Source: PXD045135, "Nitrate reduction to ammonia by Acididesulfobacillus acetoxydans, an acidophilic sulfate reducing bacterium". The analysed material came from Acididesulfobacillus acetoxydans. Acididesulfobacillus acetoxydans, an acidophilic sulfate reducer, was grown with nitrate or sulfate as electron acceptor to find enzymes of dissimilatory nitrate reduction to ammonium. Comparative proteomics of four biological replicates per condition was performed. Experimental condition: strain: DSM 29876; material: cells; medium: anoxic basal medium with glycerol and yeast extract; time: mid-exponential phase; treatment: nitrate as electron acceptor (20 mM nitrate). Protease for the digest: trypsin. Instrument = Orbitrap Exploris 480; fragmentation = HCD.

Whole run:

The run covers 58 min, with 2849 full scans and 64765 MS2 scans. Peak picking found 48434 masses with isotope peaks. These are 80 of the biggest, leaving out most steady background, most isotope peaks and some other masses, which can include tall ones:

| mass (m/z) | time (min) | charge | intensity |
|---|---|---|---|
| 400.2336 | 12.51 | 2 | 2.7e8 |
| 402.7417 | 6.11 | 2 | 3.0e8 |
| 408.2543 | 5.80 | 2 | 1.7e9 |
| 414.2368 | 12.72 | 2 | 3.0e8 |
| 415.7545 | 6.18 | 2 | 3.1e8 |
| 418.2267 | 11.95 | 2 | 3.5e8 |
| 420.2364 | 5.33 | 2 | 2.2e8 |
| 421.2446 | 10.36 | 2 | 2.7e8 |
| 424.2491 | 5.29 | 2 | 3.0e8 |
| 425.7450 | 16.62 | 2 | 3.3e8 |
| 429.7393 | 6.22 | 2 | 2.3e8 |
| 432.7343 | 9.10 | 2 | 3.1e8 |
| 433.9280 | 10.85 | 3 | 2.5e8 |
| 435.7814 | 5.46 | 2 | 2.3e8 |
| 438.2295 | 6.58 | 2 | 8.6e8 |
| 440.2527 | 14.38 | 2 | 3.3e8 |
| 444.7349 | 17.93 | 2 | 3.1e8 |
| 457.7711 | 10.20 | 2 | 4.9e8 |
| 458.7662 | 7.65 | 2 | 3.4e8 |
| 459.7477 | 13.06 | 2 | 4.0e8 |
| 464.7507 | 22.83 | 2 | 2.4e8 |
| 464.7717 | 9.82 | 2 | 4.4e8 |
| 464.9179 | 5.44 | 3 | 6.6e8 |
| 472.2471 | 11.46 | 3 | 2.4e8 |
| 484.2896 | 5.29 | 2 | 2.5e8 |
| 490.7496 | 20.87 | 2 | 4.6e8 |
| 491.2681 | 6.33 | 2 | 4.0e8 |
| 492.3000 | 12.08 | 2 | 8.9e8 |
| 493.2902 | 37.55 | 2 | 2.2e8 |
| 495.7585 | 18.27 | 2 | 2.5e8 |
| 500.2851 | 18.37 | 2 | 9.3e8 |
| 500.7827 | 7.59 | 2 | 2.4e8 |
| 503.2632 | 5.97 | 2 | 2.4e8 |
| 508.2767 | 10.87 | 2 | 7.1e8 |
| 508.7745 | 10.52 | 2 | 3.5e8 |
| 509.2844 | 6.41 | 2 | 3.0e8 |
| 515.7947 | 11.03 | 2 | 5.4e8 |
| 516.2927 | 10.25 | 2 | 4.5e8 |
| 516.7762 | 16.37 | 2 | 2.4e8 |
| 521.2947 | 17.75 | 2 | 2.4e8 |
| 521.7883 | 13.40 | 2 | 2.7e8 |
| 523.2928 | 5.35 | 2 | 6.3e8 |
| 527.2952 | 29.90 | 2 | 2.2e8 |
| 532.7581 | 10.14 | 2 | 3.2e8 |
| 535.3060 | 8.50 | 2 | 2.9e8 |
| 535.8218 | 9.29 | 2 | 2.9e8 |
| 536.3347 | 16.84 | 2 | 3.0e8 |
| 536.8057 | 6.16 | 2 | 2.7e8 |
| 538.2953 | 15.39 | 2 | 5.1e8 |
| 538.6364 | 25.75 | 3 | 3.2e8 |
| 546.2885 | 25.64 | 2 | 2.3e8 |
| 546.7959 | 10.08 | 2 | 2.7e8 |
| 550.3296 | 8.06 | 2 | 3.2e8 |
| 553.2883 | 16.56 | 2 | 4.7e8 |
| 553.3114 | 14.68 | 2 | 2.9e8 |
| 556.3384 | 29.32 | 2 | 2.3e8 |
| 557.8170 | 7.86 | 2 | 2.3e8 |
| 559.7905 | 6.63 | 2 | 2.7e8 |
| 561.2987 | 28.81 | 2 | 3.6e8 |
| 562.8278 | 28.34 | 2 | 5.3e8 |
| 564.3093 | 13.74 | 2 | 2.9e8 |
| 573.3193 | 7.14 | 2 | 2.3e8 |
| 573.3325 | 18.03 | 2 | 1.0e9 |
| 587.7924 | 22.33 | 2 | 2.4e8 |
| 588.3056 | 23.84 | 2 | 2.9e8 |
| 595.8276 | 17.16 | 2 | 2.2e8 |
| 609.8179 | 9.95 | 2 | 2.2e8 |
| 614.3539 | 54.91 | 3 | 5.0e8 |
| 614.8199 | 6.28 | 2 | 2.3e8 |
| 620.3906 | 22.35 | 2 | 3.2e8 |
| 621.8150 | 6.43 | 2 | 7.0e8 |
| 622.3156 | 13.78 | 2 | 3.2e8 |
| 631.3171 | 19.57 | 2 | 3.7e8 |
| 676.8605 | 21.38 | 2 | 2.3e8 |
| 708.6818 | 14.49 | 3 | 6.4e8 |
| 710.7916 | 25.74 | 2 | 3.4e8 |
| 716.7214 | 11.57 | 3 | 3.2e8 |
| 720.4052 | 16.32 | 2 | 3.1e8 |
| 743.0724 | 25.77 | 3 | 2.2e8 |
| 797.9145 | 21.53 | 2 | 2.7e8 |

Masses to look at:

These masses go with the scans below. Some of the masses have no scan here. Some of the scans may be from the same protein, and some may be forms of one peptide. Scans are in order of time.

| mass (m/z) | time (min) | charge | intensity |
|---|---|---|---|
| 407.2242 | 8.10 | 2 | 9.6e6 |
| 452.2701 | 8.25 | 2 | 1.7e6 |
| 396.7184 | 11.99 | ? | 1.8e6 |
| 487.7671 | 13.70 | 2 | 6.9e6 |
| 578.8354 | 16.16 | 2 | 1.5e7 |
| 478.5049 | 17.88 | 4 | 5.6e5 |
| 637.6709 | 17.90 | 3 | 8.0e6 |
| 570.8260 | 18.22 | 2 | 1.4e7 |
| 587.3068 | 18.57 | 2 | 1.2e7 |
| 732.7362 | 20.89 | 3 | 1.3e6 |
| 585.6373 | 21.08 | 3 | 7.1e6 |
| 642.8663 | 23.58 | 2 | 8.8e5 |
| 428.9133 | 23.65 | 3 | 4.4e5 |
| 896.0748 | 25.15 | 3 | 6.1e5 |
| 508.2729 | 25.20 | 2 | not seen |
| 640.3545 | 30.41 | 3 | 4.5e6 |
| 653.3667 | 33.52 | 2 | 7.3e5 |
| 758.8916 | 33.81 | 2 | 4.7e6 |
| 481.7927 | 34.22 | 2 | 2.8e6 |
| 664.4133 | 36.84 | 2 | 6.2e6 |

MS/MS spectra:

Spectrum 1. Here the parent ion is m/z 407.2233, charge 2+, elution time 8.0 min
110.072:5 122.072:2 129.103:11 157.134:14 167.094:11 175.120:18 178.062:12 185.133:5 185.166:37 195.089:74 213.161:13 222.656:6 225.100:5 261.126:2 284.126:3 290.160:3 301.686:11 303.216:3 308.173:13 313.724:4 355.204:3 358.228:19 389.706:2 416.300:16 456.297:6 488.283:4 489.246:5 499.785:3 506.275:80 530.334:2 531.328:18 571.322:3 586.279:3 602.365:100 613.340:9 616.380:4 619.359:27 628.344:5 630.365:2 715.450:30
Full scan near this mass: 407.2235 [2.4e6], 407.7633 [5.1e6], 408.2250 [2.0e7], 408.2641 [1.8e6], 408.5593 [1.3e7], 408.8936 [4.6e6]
Ions assigned:
Imm-H: 110.072
a2: 167.094
y1: 175.120
b2: 195.089
b3-H2O: 290.160
b3: 308.173
y4-NH3: 489.246
y4: 506.275
y5: 619.359
Candidate: GHIPYAR [probable]
Source protein: Radical SAM-linked protein (DEACI_0049, A0A8S0XUH5)

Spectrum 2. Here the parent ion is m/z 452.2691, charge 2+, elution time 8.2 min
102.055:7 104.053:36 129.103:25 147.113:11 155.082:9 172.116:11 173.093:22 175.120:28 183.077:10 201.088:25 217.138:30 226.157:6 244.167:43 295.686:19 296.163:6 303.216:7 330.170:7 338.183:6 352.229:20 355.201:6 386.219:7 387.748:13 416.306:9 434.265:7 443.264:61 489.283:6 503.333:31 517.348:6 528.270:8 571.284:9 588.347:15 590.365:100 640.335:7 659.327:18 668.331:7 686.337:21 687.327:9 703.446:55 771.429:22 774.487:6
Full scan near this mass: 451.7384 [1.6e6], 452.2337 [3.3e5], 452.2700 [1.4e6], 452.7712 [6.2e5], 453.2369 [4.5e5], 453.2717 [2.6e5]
Ions assigned:
a1: 102.055
a2: 173.093
y1: 175.120
b2-H2O: 183.077
b2: 201.088
y5++: 295.686
b3-H2O: 296.163
y2: 303.216
y6++: 352.229
y7++: 387.748
parent-H2O++: 443.264
y4: 503.333
y5: 590.365
y6: 703.446
y7: 774.487
Candidate: EALSSLKR [secure]
Source protein: Antitoxin (DEACI_0484, A0A8S0WVT3)

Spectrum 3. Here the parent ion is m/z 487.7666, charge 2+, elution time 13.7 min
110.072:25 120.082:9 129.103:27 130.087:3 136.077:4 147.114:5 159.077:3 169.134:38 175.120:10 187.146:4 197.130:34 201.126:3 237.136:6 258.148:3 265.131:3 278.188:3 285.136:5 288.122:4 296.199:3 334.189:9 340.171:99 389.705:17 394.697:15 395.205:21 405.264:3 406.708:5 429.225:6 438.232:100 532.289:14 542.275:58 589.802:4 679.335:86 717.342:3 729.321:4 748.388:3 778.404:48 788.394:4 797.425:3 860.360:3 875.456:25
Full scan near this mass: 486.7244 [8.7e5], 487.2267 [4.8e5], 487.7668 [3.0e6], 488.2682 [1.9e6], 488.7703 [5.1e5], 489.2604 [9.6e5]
Ions assigned:
Imm-H: 110.072
Imm-F: 120.082
Imm-Y: 136.077
a2: 169.134
y1: 175.120
b2: 197.130
internal VH: 237.136
b3-H2O: 278.188
internal HF: 285.136
b3: 296.199
internal PVH: 334.189
y5++: 340.171
y6++: 389.705
y3: 395.205
y7++: 438.232
y4: 542.275
y5: 679.335
y6: 778.404
y7: 875.456
Candidate: VPVHFYGR [secure]
Source protein: Ketoisovalerate oxidoreductase subunit VorB (DEACI_2534, A0A8S0W3Y4)

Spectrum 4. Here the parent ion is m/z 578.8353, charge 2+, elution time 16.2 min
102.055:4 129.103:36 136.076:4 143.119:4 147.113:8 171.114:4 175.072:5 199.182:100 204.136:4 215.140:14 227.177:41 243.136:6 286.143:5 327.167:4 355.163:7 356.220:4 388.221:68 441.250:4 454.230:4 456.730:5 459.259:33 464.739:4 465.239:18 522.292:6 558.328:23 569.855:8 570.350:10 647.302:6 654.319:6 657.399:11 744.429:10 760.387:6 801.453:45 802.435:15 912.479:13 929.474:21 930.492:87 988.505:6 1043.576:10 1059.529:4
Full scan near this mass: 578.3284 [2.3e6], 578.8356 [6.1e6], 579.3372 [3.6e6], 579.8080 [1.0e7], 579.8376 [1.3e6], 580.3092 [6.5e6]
Ions assigned:
Imm-E: 102.055
y1-H2O: 129.103
y1: 147.113
a2: 199.182
internal LE-CO: 215.140
b2: 227.177
internal LE: 243.136
b3: 356.220
y4: 388.221
y5-H2O: 441.250
y5: 459.259
y11++: 522.292
y6: 558.328
y7: 657.399
y8: 744.429
y9: 801.453
y10-H2O: 912.479
y10: 930.492
y11: 1043.576
Candidate: LLEGSVVAPGSK [secure]
Source protein: Radical SAM-linked protein (DEACI_0049, A0A8S0XUH5)
Looks chimeric with: VADLIDANAEK/2 at m/z 579.81, with b2 171.114, b3 286.143, y6 647.302, y7 760.387, y9 988.505

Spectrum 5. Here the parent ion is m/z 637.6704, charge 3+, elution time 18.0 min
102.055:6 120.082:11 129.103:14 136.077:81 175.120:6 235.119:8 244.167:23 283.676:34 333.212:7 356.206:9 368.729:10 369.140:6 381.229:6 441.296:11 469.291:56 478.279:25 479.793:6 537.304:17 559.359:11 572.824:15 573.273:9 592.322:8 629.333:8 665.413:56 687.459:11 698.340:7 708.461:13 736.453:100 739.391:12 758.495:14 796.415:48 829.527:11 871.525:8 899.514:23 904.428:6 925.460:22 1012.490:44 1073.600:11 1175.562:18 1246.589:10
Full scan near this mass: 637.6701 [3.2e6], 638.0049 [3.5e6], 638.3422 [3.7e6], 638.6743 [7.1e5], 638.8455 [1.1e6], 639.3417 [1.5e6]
Ions assigned:
Imm-E: 102.055
Imm-F: 120.082
y1-H2O: 129.103
Imm-Y: 136.077
internal PH: 235.119
y2: 244.167
b5++: 283.676
b6++: 333.212
b3: 356.206
b7++: 368.729
y3: 381.229
a4: 441.296
b4: 469.291
y4: 478.279
y5: 592.322
b6: 665.413
b7: 736.453
y6: 739.391
y7: 796.415
a8: 871.525
b8: 899.514
y8: 925.460
y9: 1012.490
y10: 1175.562
y11: 1246.589
Candidate: RAQIPVAYSEGFNPHPK [secure]
Source protein: Radical SAM-linked protein (DEACI_0049, A0A8S0XUH5)
Looks chimeric with: MADEAAKLTGLR/2 at m/z 638.34, with y1 175.120, y5 559.359, y6 687.459, y7 758.495, y8 829.527, y10 1073.600

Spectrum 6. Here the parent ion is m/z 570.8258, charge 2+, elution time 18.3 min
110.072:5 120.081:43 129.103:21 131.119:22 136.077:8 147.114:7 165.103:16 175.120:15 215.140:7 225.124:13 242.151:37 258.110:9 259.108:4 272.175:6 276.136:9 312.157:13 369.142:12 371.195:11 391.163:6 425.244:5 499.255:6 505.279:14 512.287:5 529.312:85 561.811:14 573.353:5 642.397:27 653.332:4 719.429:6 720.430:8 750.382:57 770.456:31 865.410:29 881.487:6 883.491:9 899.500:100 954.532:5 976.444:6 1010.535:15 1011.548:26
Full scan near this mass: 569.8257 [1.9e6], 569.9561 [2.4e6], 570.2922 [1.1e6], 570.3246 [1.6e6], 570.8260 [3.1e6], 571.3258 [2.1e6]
Ions assigned:
y1: 175.120
b2-NH3: 225.124
b2: 242.151
internal QE: 258.110
b3: 371.195
b4: 499.255
y9-H2O++: 505.279
y5-NH3: 512.287
y5: 529.312
y6: 642.397
y7: 770.456
y8-H2O: 881.487
y8: 899.500
y9-NH3: 1010.535
Candidate: LQEQLPSGIR [secure]
Source protein: Radical SAM-linked protein (DEACI_0049, A0A8S0XUH5)
Looks chimeric with: FQDPYESVR/2 at m/z 570.77, with b2 276.136, b3 391.163, y5 653.332, y6 750.382, y7 865.410

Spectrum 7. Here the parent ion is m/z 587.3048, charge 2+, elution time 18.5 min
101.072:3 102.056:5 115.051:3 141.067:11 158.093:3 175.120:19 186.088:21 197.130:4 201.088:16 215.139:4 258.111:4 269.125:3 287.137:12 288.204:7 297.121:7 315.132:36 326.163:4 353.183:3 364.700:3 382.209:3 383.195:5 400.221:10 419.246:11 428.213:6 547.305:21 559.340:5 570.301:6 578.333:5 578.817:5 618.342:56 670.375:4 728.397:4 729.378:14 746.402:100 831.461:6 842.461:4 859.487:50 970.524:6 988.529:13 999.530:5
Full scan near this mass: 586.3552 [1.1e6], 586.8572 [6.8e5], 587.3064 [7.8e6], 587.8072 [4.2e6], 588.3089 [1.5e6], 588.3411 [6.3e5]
Ions assigned:
Imm-Q: 101.072
Imm-E: 102.056
b2: 115.051
a3: 158.093
y1: 175.120
b3: 186.088
internal AE: 201.088
internal GAE: 258.111
a4: 287.137
y2: 288.204
b4-H2O: 297.121
b4: 315.132
a5: 400.221
y3: 419.246
b5: 428.213
y4: 547.305
y5: 618.342
y6-NH3: 729.378
y6: 746.402
y7-NH3: 842.461
y7: 859.487
y8-H2O: 970.524
y8: 988.529
Candidate: GGAEIQAQMLR [probable]
Source protein: Glycosyl transferase, family 1 (DEACI_0195, A0A8S0W677)

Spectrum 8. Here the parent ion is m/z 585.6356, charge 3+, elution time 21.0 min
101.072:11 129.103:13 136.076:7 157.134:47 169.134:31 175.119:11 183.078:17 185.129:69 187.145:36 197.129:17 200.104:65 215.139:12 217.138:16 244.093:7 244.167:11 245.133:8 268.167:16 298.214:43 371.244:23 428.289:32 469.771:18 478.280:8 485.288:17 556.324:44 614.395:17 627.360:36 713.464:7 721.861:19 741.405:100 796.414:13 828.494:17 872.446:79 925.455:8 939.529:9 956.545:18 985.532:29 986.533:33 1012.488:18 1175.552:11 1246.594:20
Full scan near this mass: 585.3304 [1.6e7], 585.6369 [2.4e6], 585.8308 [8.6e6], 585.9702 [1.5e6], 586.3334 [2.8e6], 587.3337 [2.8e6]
Compared with scan 5, this peptide measures about 156.10 Da lighter. Shared peaks include scan 5's y2, y4, y7, y8, y9, y10 and y11. Moved by the same mass: that scan's b3 to 200.104 (b2 here).
Ions assigned:
Imm-Q: 101.072
y1-H2O: 129.103
Imm-Y: 136.076
b2-NH3: 183.078
b2: 200.104
y2: 244.167
y4: 478.280
y13++: 721.861
y7: 796.414
y8: 925.455
y9: 1012.488
y10: 1175.552
y11: 1246.594
Candidate: AQIPVAYSEGFNPHPK [secure]
Source protein: Radical SAM-linked protein (DEACI_0049, A0A8S0XUH5)
Looks chimeric with: ALLMNAANPVR/2 at m/z 585.33, with y1 175.119, b2 185.129, b3 298.214, y3 371.244, y4 485.288, y5 556.324, y6 627.360, y7 741.405, y8 872.446, y9 985.532

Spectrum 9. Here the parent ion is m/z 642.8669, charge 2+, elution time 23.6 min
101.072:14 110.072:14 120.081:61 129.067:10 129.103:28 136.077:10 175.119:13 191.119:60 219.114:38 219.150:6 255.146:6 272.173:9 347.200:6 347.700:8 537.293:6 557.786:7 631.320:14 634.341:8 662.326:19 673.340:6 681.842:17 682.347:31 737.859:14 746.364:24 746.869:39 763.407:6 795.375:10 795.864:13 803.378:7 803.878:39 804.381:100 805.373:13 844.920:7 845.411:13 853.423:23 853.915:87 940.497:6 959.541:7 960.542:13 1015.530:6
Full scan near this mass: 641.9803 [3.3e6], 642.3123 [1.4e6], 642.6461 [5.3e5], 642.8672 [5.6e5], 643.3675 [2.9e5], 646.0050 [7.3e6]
Ions assigned:
Imm-Q: 101.072
y1: 175.119
parent-NH3++: 634.341
b8: 940.497
y9: 1015.530
Candidate: LREGVQAWLGR [probable]
Source protein: Radical SAM-linked protein (DEACI_0049, A0A8S0XUH5)

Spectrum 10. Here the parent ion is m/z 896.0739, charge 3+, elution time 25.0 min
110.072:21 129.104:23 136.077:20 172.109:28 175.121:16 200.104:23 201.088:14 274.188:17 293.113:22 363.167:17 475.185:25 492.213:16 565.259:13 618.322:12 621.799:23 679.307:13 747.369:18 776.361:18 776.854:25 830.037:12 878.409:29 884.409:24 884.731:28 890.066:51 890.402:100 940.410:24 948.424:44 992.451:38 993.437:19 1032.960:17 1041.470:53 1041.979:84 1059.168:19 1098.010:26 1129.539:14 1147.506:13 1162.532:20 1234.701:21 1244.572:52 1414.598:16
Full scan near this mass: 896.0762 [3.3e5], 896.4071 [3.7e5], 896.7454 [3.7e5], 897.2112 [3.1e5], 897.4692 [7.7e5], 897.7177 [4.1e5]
Ions assigned:
Imm-H: 110.072
Imm-Y: 136.077
a2: 172.109
y1: 175.121
b2: 200.104
internal AE: 201.088
y2: 274.188
internal YE: 293.113
b3: 363.167
b4-NH3: 475.185
b4: 492.213
y10++: 565.259
y6: 618.322
y11++: 621.799
y12++: 679.307
y7: 747.369
y14++: 776.361
y8: 878.409
parent-H2O+++: 890.066
parent-NH3+++: 890.402
y17++: 948.424
y9: 992.451
y18-NH3++: 1032.960
y18++: 1041.470
y18++ M+1: 1041.979
y19++: 1098.010
y20++: 1162.532
Candidate: QAYELWNTEHGDLHNMESGAEVR [secure]
Source protein: Glycosyl transferase, family 1 (DEACI_0195, A0A8S0W677)

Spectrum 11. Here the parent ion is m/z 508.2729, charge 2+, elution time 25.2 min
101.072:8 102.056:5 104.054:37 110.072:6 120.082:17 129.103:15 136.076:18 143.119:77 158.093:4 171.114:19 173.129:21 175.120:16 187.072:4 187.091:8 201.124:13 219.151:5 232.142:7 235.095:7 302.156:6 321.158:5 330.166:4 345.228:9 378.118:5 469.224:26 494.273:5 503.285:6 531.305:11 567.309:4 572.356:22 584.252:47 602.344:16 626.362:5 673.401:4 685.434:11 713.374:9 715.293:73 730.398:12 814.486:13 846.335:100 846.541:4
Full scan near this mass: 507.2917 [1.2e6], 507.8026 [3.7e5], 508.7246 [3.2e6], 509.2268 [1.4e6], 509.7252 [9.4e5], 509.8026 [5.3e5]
Ions assigned:
Imm-Q: 101.072
a1: 102.056
y1-NH3: 158.093
y1: 175.120
b2: 187.072
y2: 232.142
y3: 345.228
y4: 531.305
y5: 602.344
y6-NH3: 713.374
y6: 730.398
Candidate: EGVQAWLGR [probable]
Source protein: Radical SAM-linked protein (DEACI_0049, A0A8S0XUH5)
Looks chimeric with: GIMMDMYR/2 at m/z 508.72, with b2 171.114, b3 302.156, y3 469.224, y4 584.252, y5 715.293, y6 846.335

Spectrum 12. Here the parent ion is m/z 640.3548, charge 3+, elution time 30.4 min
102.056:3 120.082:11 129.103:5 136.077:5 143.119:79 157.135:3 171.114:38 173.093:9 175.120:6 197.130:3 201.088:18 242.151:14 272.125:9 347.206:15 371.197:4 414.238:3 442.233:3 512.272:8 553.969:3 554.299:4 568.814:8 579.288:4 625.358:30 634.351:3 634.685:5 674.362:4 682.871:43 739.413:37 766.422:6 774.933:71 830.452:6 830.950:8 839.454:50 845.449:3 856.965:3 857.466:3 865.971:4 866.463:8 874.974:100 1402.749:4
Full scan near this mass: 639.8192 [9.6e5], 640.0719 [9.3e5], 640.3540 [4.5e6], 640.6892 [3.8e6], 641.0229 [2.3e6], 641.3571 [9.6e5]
Ions assigned:
Imm-E: 102.056
Imm-Y: 136.077
a2: 143.119
b2: 171.114
internal TA: 173.093
y1: 175.120
internal AE: 201.088
b3: 242.151
internal AEA: 272.125
y3: 347.206
b4: 371.197
a5: 414.238
b5: 442.233
y8++: 512.272
y9++: 568.814
y10++: 625.358
parent-H2O+++: 634.351
parent-H2O+++ M+1: 634.685
y11-NH3++: 674.362
y11++: 682.871
y12++: 739.413
y13-NH3++: 766.422
y13++: 774.933
y14-H2O++: 830.452
y14-H2O++ M+1: 830.950
y14++: 839.454
y15-H2O++: 865.971
y15-NH3++: 866.463
y15++: 874.974
Candidate: GIAEAIDLLYNRKDTAR [secure]
Source protein: Glycosyl transferase, family 1 (DEACI_0195, A0A8S0W677)

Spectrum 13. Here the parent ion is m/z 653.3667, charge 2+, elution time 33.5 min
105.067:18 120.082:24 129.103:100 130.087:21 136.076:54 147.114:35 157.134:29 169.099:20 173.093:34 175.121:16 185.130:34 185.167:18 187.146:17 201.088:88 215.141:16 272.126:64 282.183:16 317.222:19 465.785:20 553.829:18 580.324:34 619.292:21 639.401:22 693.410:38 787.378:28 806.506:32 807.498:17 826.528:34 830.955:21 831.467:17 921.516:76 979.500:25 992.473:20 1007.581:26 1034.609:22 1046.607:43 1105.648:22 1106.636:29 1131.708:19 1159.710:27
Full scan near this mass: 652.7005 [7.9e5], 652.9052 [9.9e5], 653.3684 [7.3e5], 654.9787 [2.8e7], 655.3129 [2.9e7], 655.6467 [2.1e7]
Ions assigned:
y1-H2O: 129.103
y1-NH3: 130.087
Imm-Y: 136.076
y1: 147.114
a2: 173.093
b2: 201.088
b3: 272.126
y4: 580.324
y5: 693.410
y7: 921.516
y8: 1034.609
y9: 1105.648
Candidate: AEAIDLLYNRK [secure]
Source protein: Glycosyl transferase, family 1 (DEACI_0195, A0A8S0W677)

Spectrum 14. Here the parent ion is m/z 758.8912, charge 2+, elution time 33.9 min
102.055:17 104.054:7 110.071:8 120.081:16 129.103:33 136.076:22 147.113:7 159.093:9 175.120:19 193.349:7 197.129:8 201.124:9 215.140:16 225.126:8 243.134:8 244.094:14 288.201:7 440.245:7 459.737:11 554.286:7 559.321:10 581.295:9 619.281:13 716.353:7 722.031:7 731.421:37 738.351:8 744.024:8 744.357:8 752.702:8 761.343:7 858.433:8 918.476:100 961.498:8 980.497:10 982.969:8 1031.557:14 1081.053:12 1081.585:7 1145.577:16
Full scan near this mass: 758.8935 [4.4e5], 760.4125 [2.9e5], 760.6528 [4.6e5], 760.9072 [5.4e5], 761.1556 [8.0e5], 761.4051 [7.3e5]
Ions assigned:
a1: 102.055
Imm-F: 120.081
y1: 175.120
a2: 215.140
b2-H2O: 225.126
b2: 243.134
internal EN: 244.094
y8++: 459.737
y5: 559.321
b5-H2O: 581.295
y8: 918.476
y9: 1031.557
y10: 1145.577
Candidate: ELENLPFDLEAAR [secure]
Source protein: Radical SAM-linked protein (DEACI_0049, A0A8S0XUH5)

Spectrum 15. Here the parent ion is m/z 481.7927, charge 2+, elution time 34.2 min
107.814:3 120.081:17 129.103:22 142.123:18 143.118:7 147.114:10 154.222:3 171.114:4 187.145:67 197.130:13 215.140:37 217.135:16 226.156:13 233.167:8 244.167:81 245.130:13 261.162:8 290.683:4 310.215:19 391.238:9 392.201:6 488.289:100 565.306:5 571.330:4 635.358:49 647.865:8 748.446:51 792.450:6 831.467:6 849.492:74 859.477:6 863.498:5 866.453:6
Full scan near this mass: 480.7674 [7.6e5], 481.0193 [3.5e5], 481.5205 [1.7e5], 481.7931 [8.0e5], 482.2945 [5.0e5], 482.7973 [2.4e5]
Ions assigned:
Imm-F: 120.081
y1-H2O: 129.103
y1: 147.114
a2: 187.145
b2-H2O: 197.130
b2: 215.140
internal FP-CO: 217.135
y2-H2O: 226.156
internal LF-CO: 233.167
y2: 244.167
internal FP: 245.130
internal LF: 261.162
b3-H2O: 310.215
y3: 391.238
internal FPF: 392.201
y4: 488.289
y5: 635.358
y6: 748.446
y7: 849.492
Candidate: ITLFPFPK [secure]
Source protein: Ketoisovalerate oxidoreductase subunit VorB (DEACI_2534, A0A8S0W3Y4)

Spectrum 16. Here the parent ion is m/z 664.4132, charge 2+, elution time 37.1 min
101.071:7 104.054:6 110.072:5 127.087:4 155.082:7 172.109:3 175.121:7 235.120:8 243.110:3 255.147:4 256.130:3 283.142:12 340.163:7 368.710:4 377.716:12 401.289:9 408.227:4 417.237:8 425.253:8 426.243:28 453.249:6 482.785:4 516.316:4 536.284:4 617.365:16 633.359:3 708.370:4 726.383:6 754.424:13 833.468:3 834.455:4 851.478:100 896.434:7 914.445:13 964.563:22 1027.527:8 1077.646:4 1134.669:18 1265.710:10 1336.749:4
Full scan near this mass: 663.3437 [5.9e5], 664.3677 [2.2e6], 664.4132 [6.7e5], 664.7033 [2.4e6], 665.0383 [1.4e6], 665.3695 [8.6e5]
Ions assigned:
Imm-Q: 101.071
y1: 175.121
Candidate: IAIATVQVPFLR [uncertain] or KTTKGPQVLLSR [outside chance]
The evidence is split between these peptides.
Source protein: Glycosyl transferase, family 1 (DEACI_0195, A0A8S0W677), if the peptide is right

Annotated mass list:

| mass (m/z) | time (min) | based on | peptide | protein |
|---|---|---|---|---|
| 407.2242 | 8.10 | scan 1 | GHIPYAR | Radical SAM-linked protein (A0A8S0XUH5) |
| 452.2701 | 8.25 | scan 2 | EALSSLKR | Antitoxin (A0A8S0WVT3) |
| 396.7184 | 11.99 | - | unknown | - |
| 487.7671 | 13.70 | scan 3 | VPVHFYGR | Ketoisovalerate oxidoreductase subunit VorB (A0A8S0W3Y4) |
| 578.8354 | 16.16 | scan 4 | LLEGSVVAPGSK | Radical SAM-linked protein (A0A8S0XUH5) |
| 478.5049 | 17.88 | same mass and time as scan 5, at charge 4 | RAQIPVAYSEGFNPHPK | Radical SAM-linked protein (A0A8S0XUH5) |
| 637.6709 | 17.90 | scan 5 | RAQIPVAYSEGFNPHPK | Radical SAM-linked protein (A0A8S0XUH5) |
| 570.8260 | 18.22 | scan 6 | LQEQLPSGIR | Radical SAM-linked protein (A0A8S0XUH5) |
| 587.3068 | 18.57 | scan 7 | GGAEIQAQMLR | Glycosyl transferase, family 1 (A0A8S0W677) |
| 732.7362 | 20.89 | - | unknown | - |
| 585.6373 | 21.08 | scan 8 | AQIPVAYSEGFNPHPK | Radical SAM-linked protein (A0A8S0XUH5) |
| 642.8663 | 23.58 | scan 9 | LREGVQAWLGR | Radical SAM-linked protein (A0A8S0XUH5) |
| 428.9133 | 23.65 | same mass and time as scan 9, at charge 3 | LREGVQAWLGR | Radical SAM-linked protein (A0A8S0XUH5) |
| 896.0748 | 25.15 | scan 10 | QAYELWNTEHGDLHNMESGAEVR | Glycosyl transferase, family 1 (A0A8S0W677) |
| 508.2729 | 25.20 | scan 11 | EGVQAWLGR | Radical SAM-linked protein (A0A8S0XUH5) |
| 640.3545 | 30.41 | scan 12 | GIAEAIDLLYNRKDTAR | Glycosyl transferase, family 1 (A0A8S0W677) |
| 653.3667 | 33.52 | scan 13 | AEAIDLLYNRK | Glycosyl transferase, family 1 (A0A8S0W677) |
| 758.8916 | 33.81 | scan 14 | ELENLPFDLEAAR | Radical SAM-linked protein (A0A8S0XUH5) |
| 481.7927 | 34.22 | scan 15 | ITLFPFPK | Ketoisovalerate oxidoreductase subunit VorB (A0A8S0W3Y4) |
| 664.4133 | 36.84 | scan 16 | IAIATVQVPFLR (uncertain) | Glycosyl transferase, family 1 (A0A8S0W677), if the peptide is right |

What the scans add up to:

- Scans 1, 4, 5, 6, 8, 9, 11 and 14: 8 peptides of Radical SAM-linked protein (DEACI_0049, A0A8S0XUH5). These scans cover residues 31-47, 82-103, 129-146 and 198-210 of its 241 residues.
- Scans 3 and 15: 2 peptides of Ketoisovalerate oxidoreductase subunit VorB (DEACI_2534, A0A8S0W3Y4). These scans cover residues 281-288 and 323-330 of its 356 residues.
- Scans 7, 10, 12 and 13: 4 peptides of Glycosyl transferase, family 1 (DEACI_0195, A0A8S0W677). These scans cover residues 15-25, 98-120 and 304-320 of its 346 residues. Scan 16 may belong here too.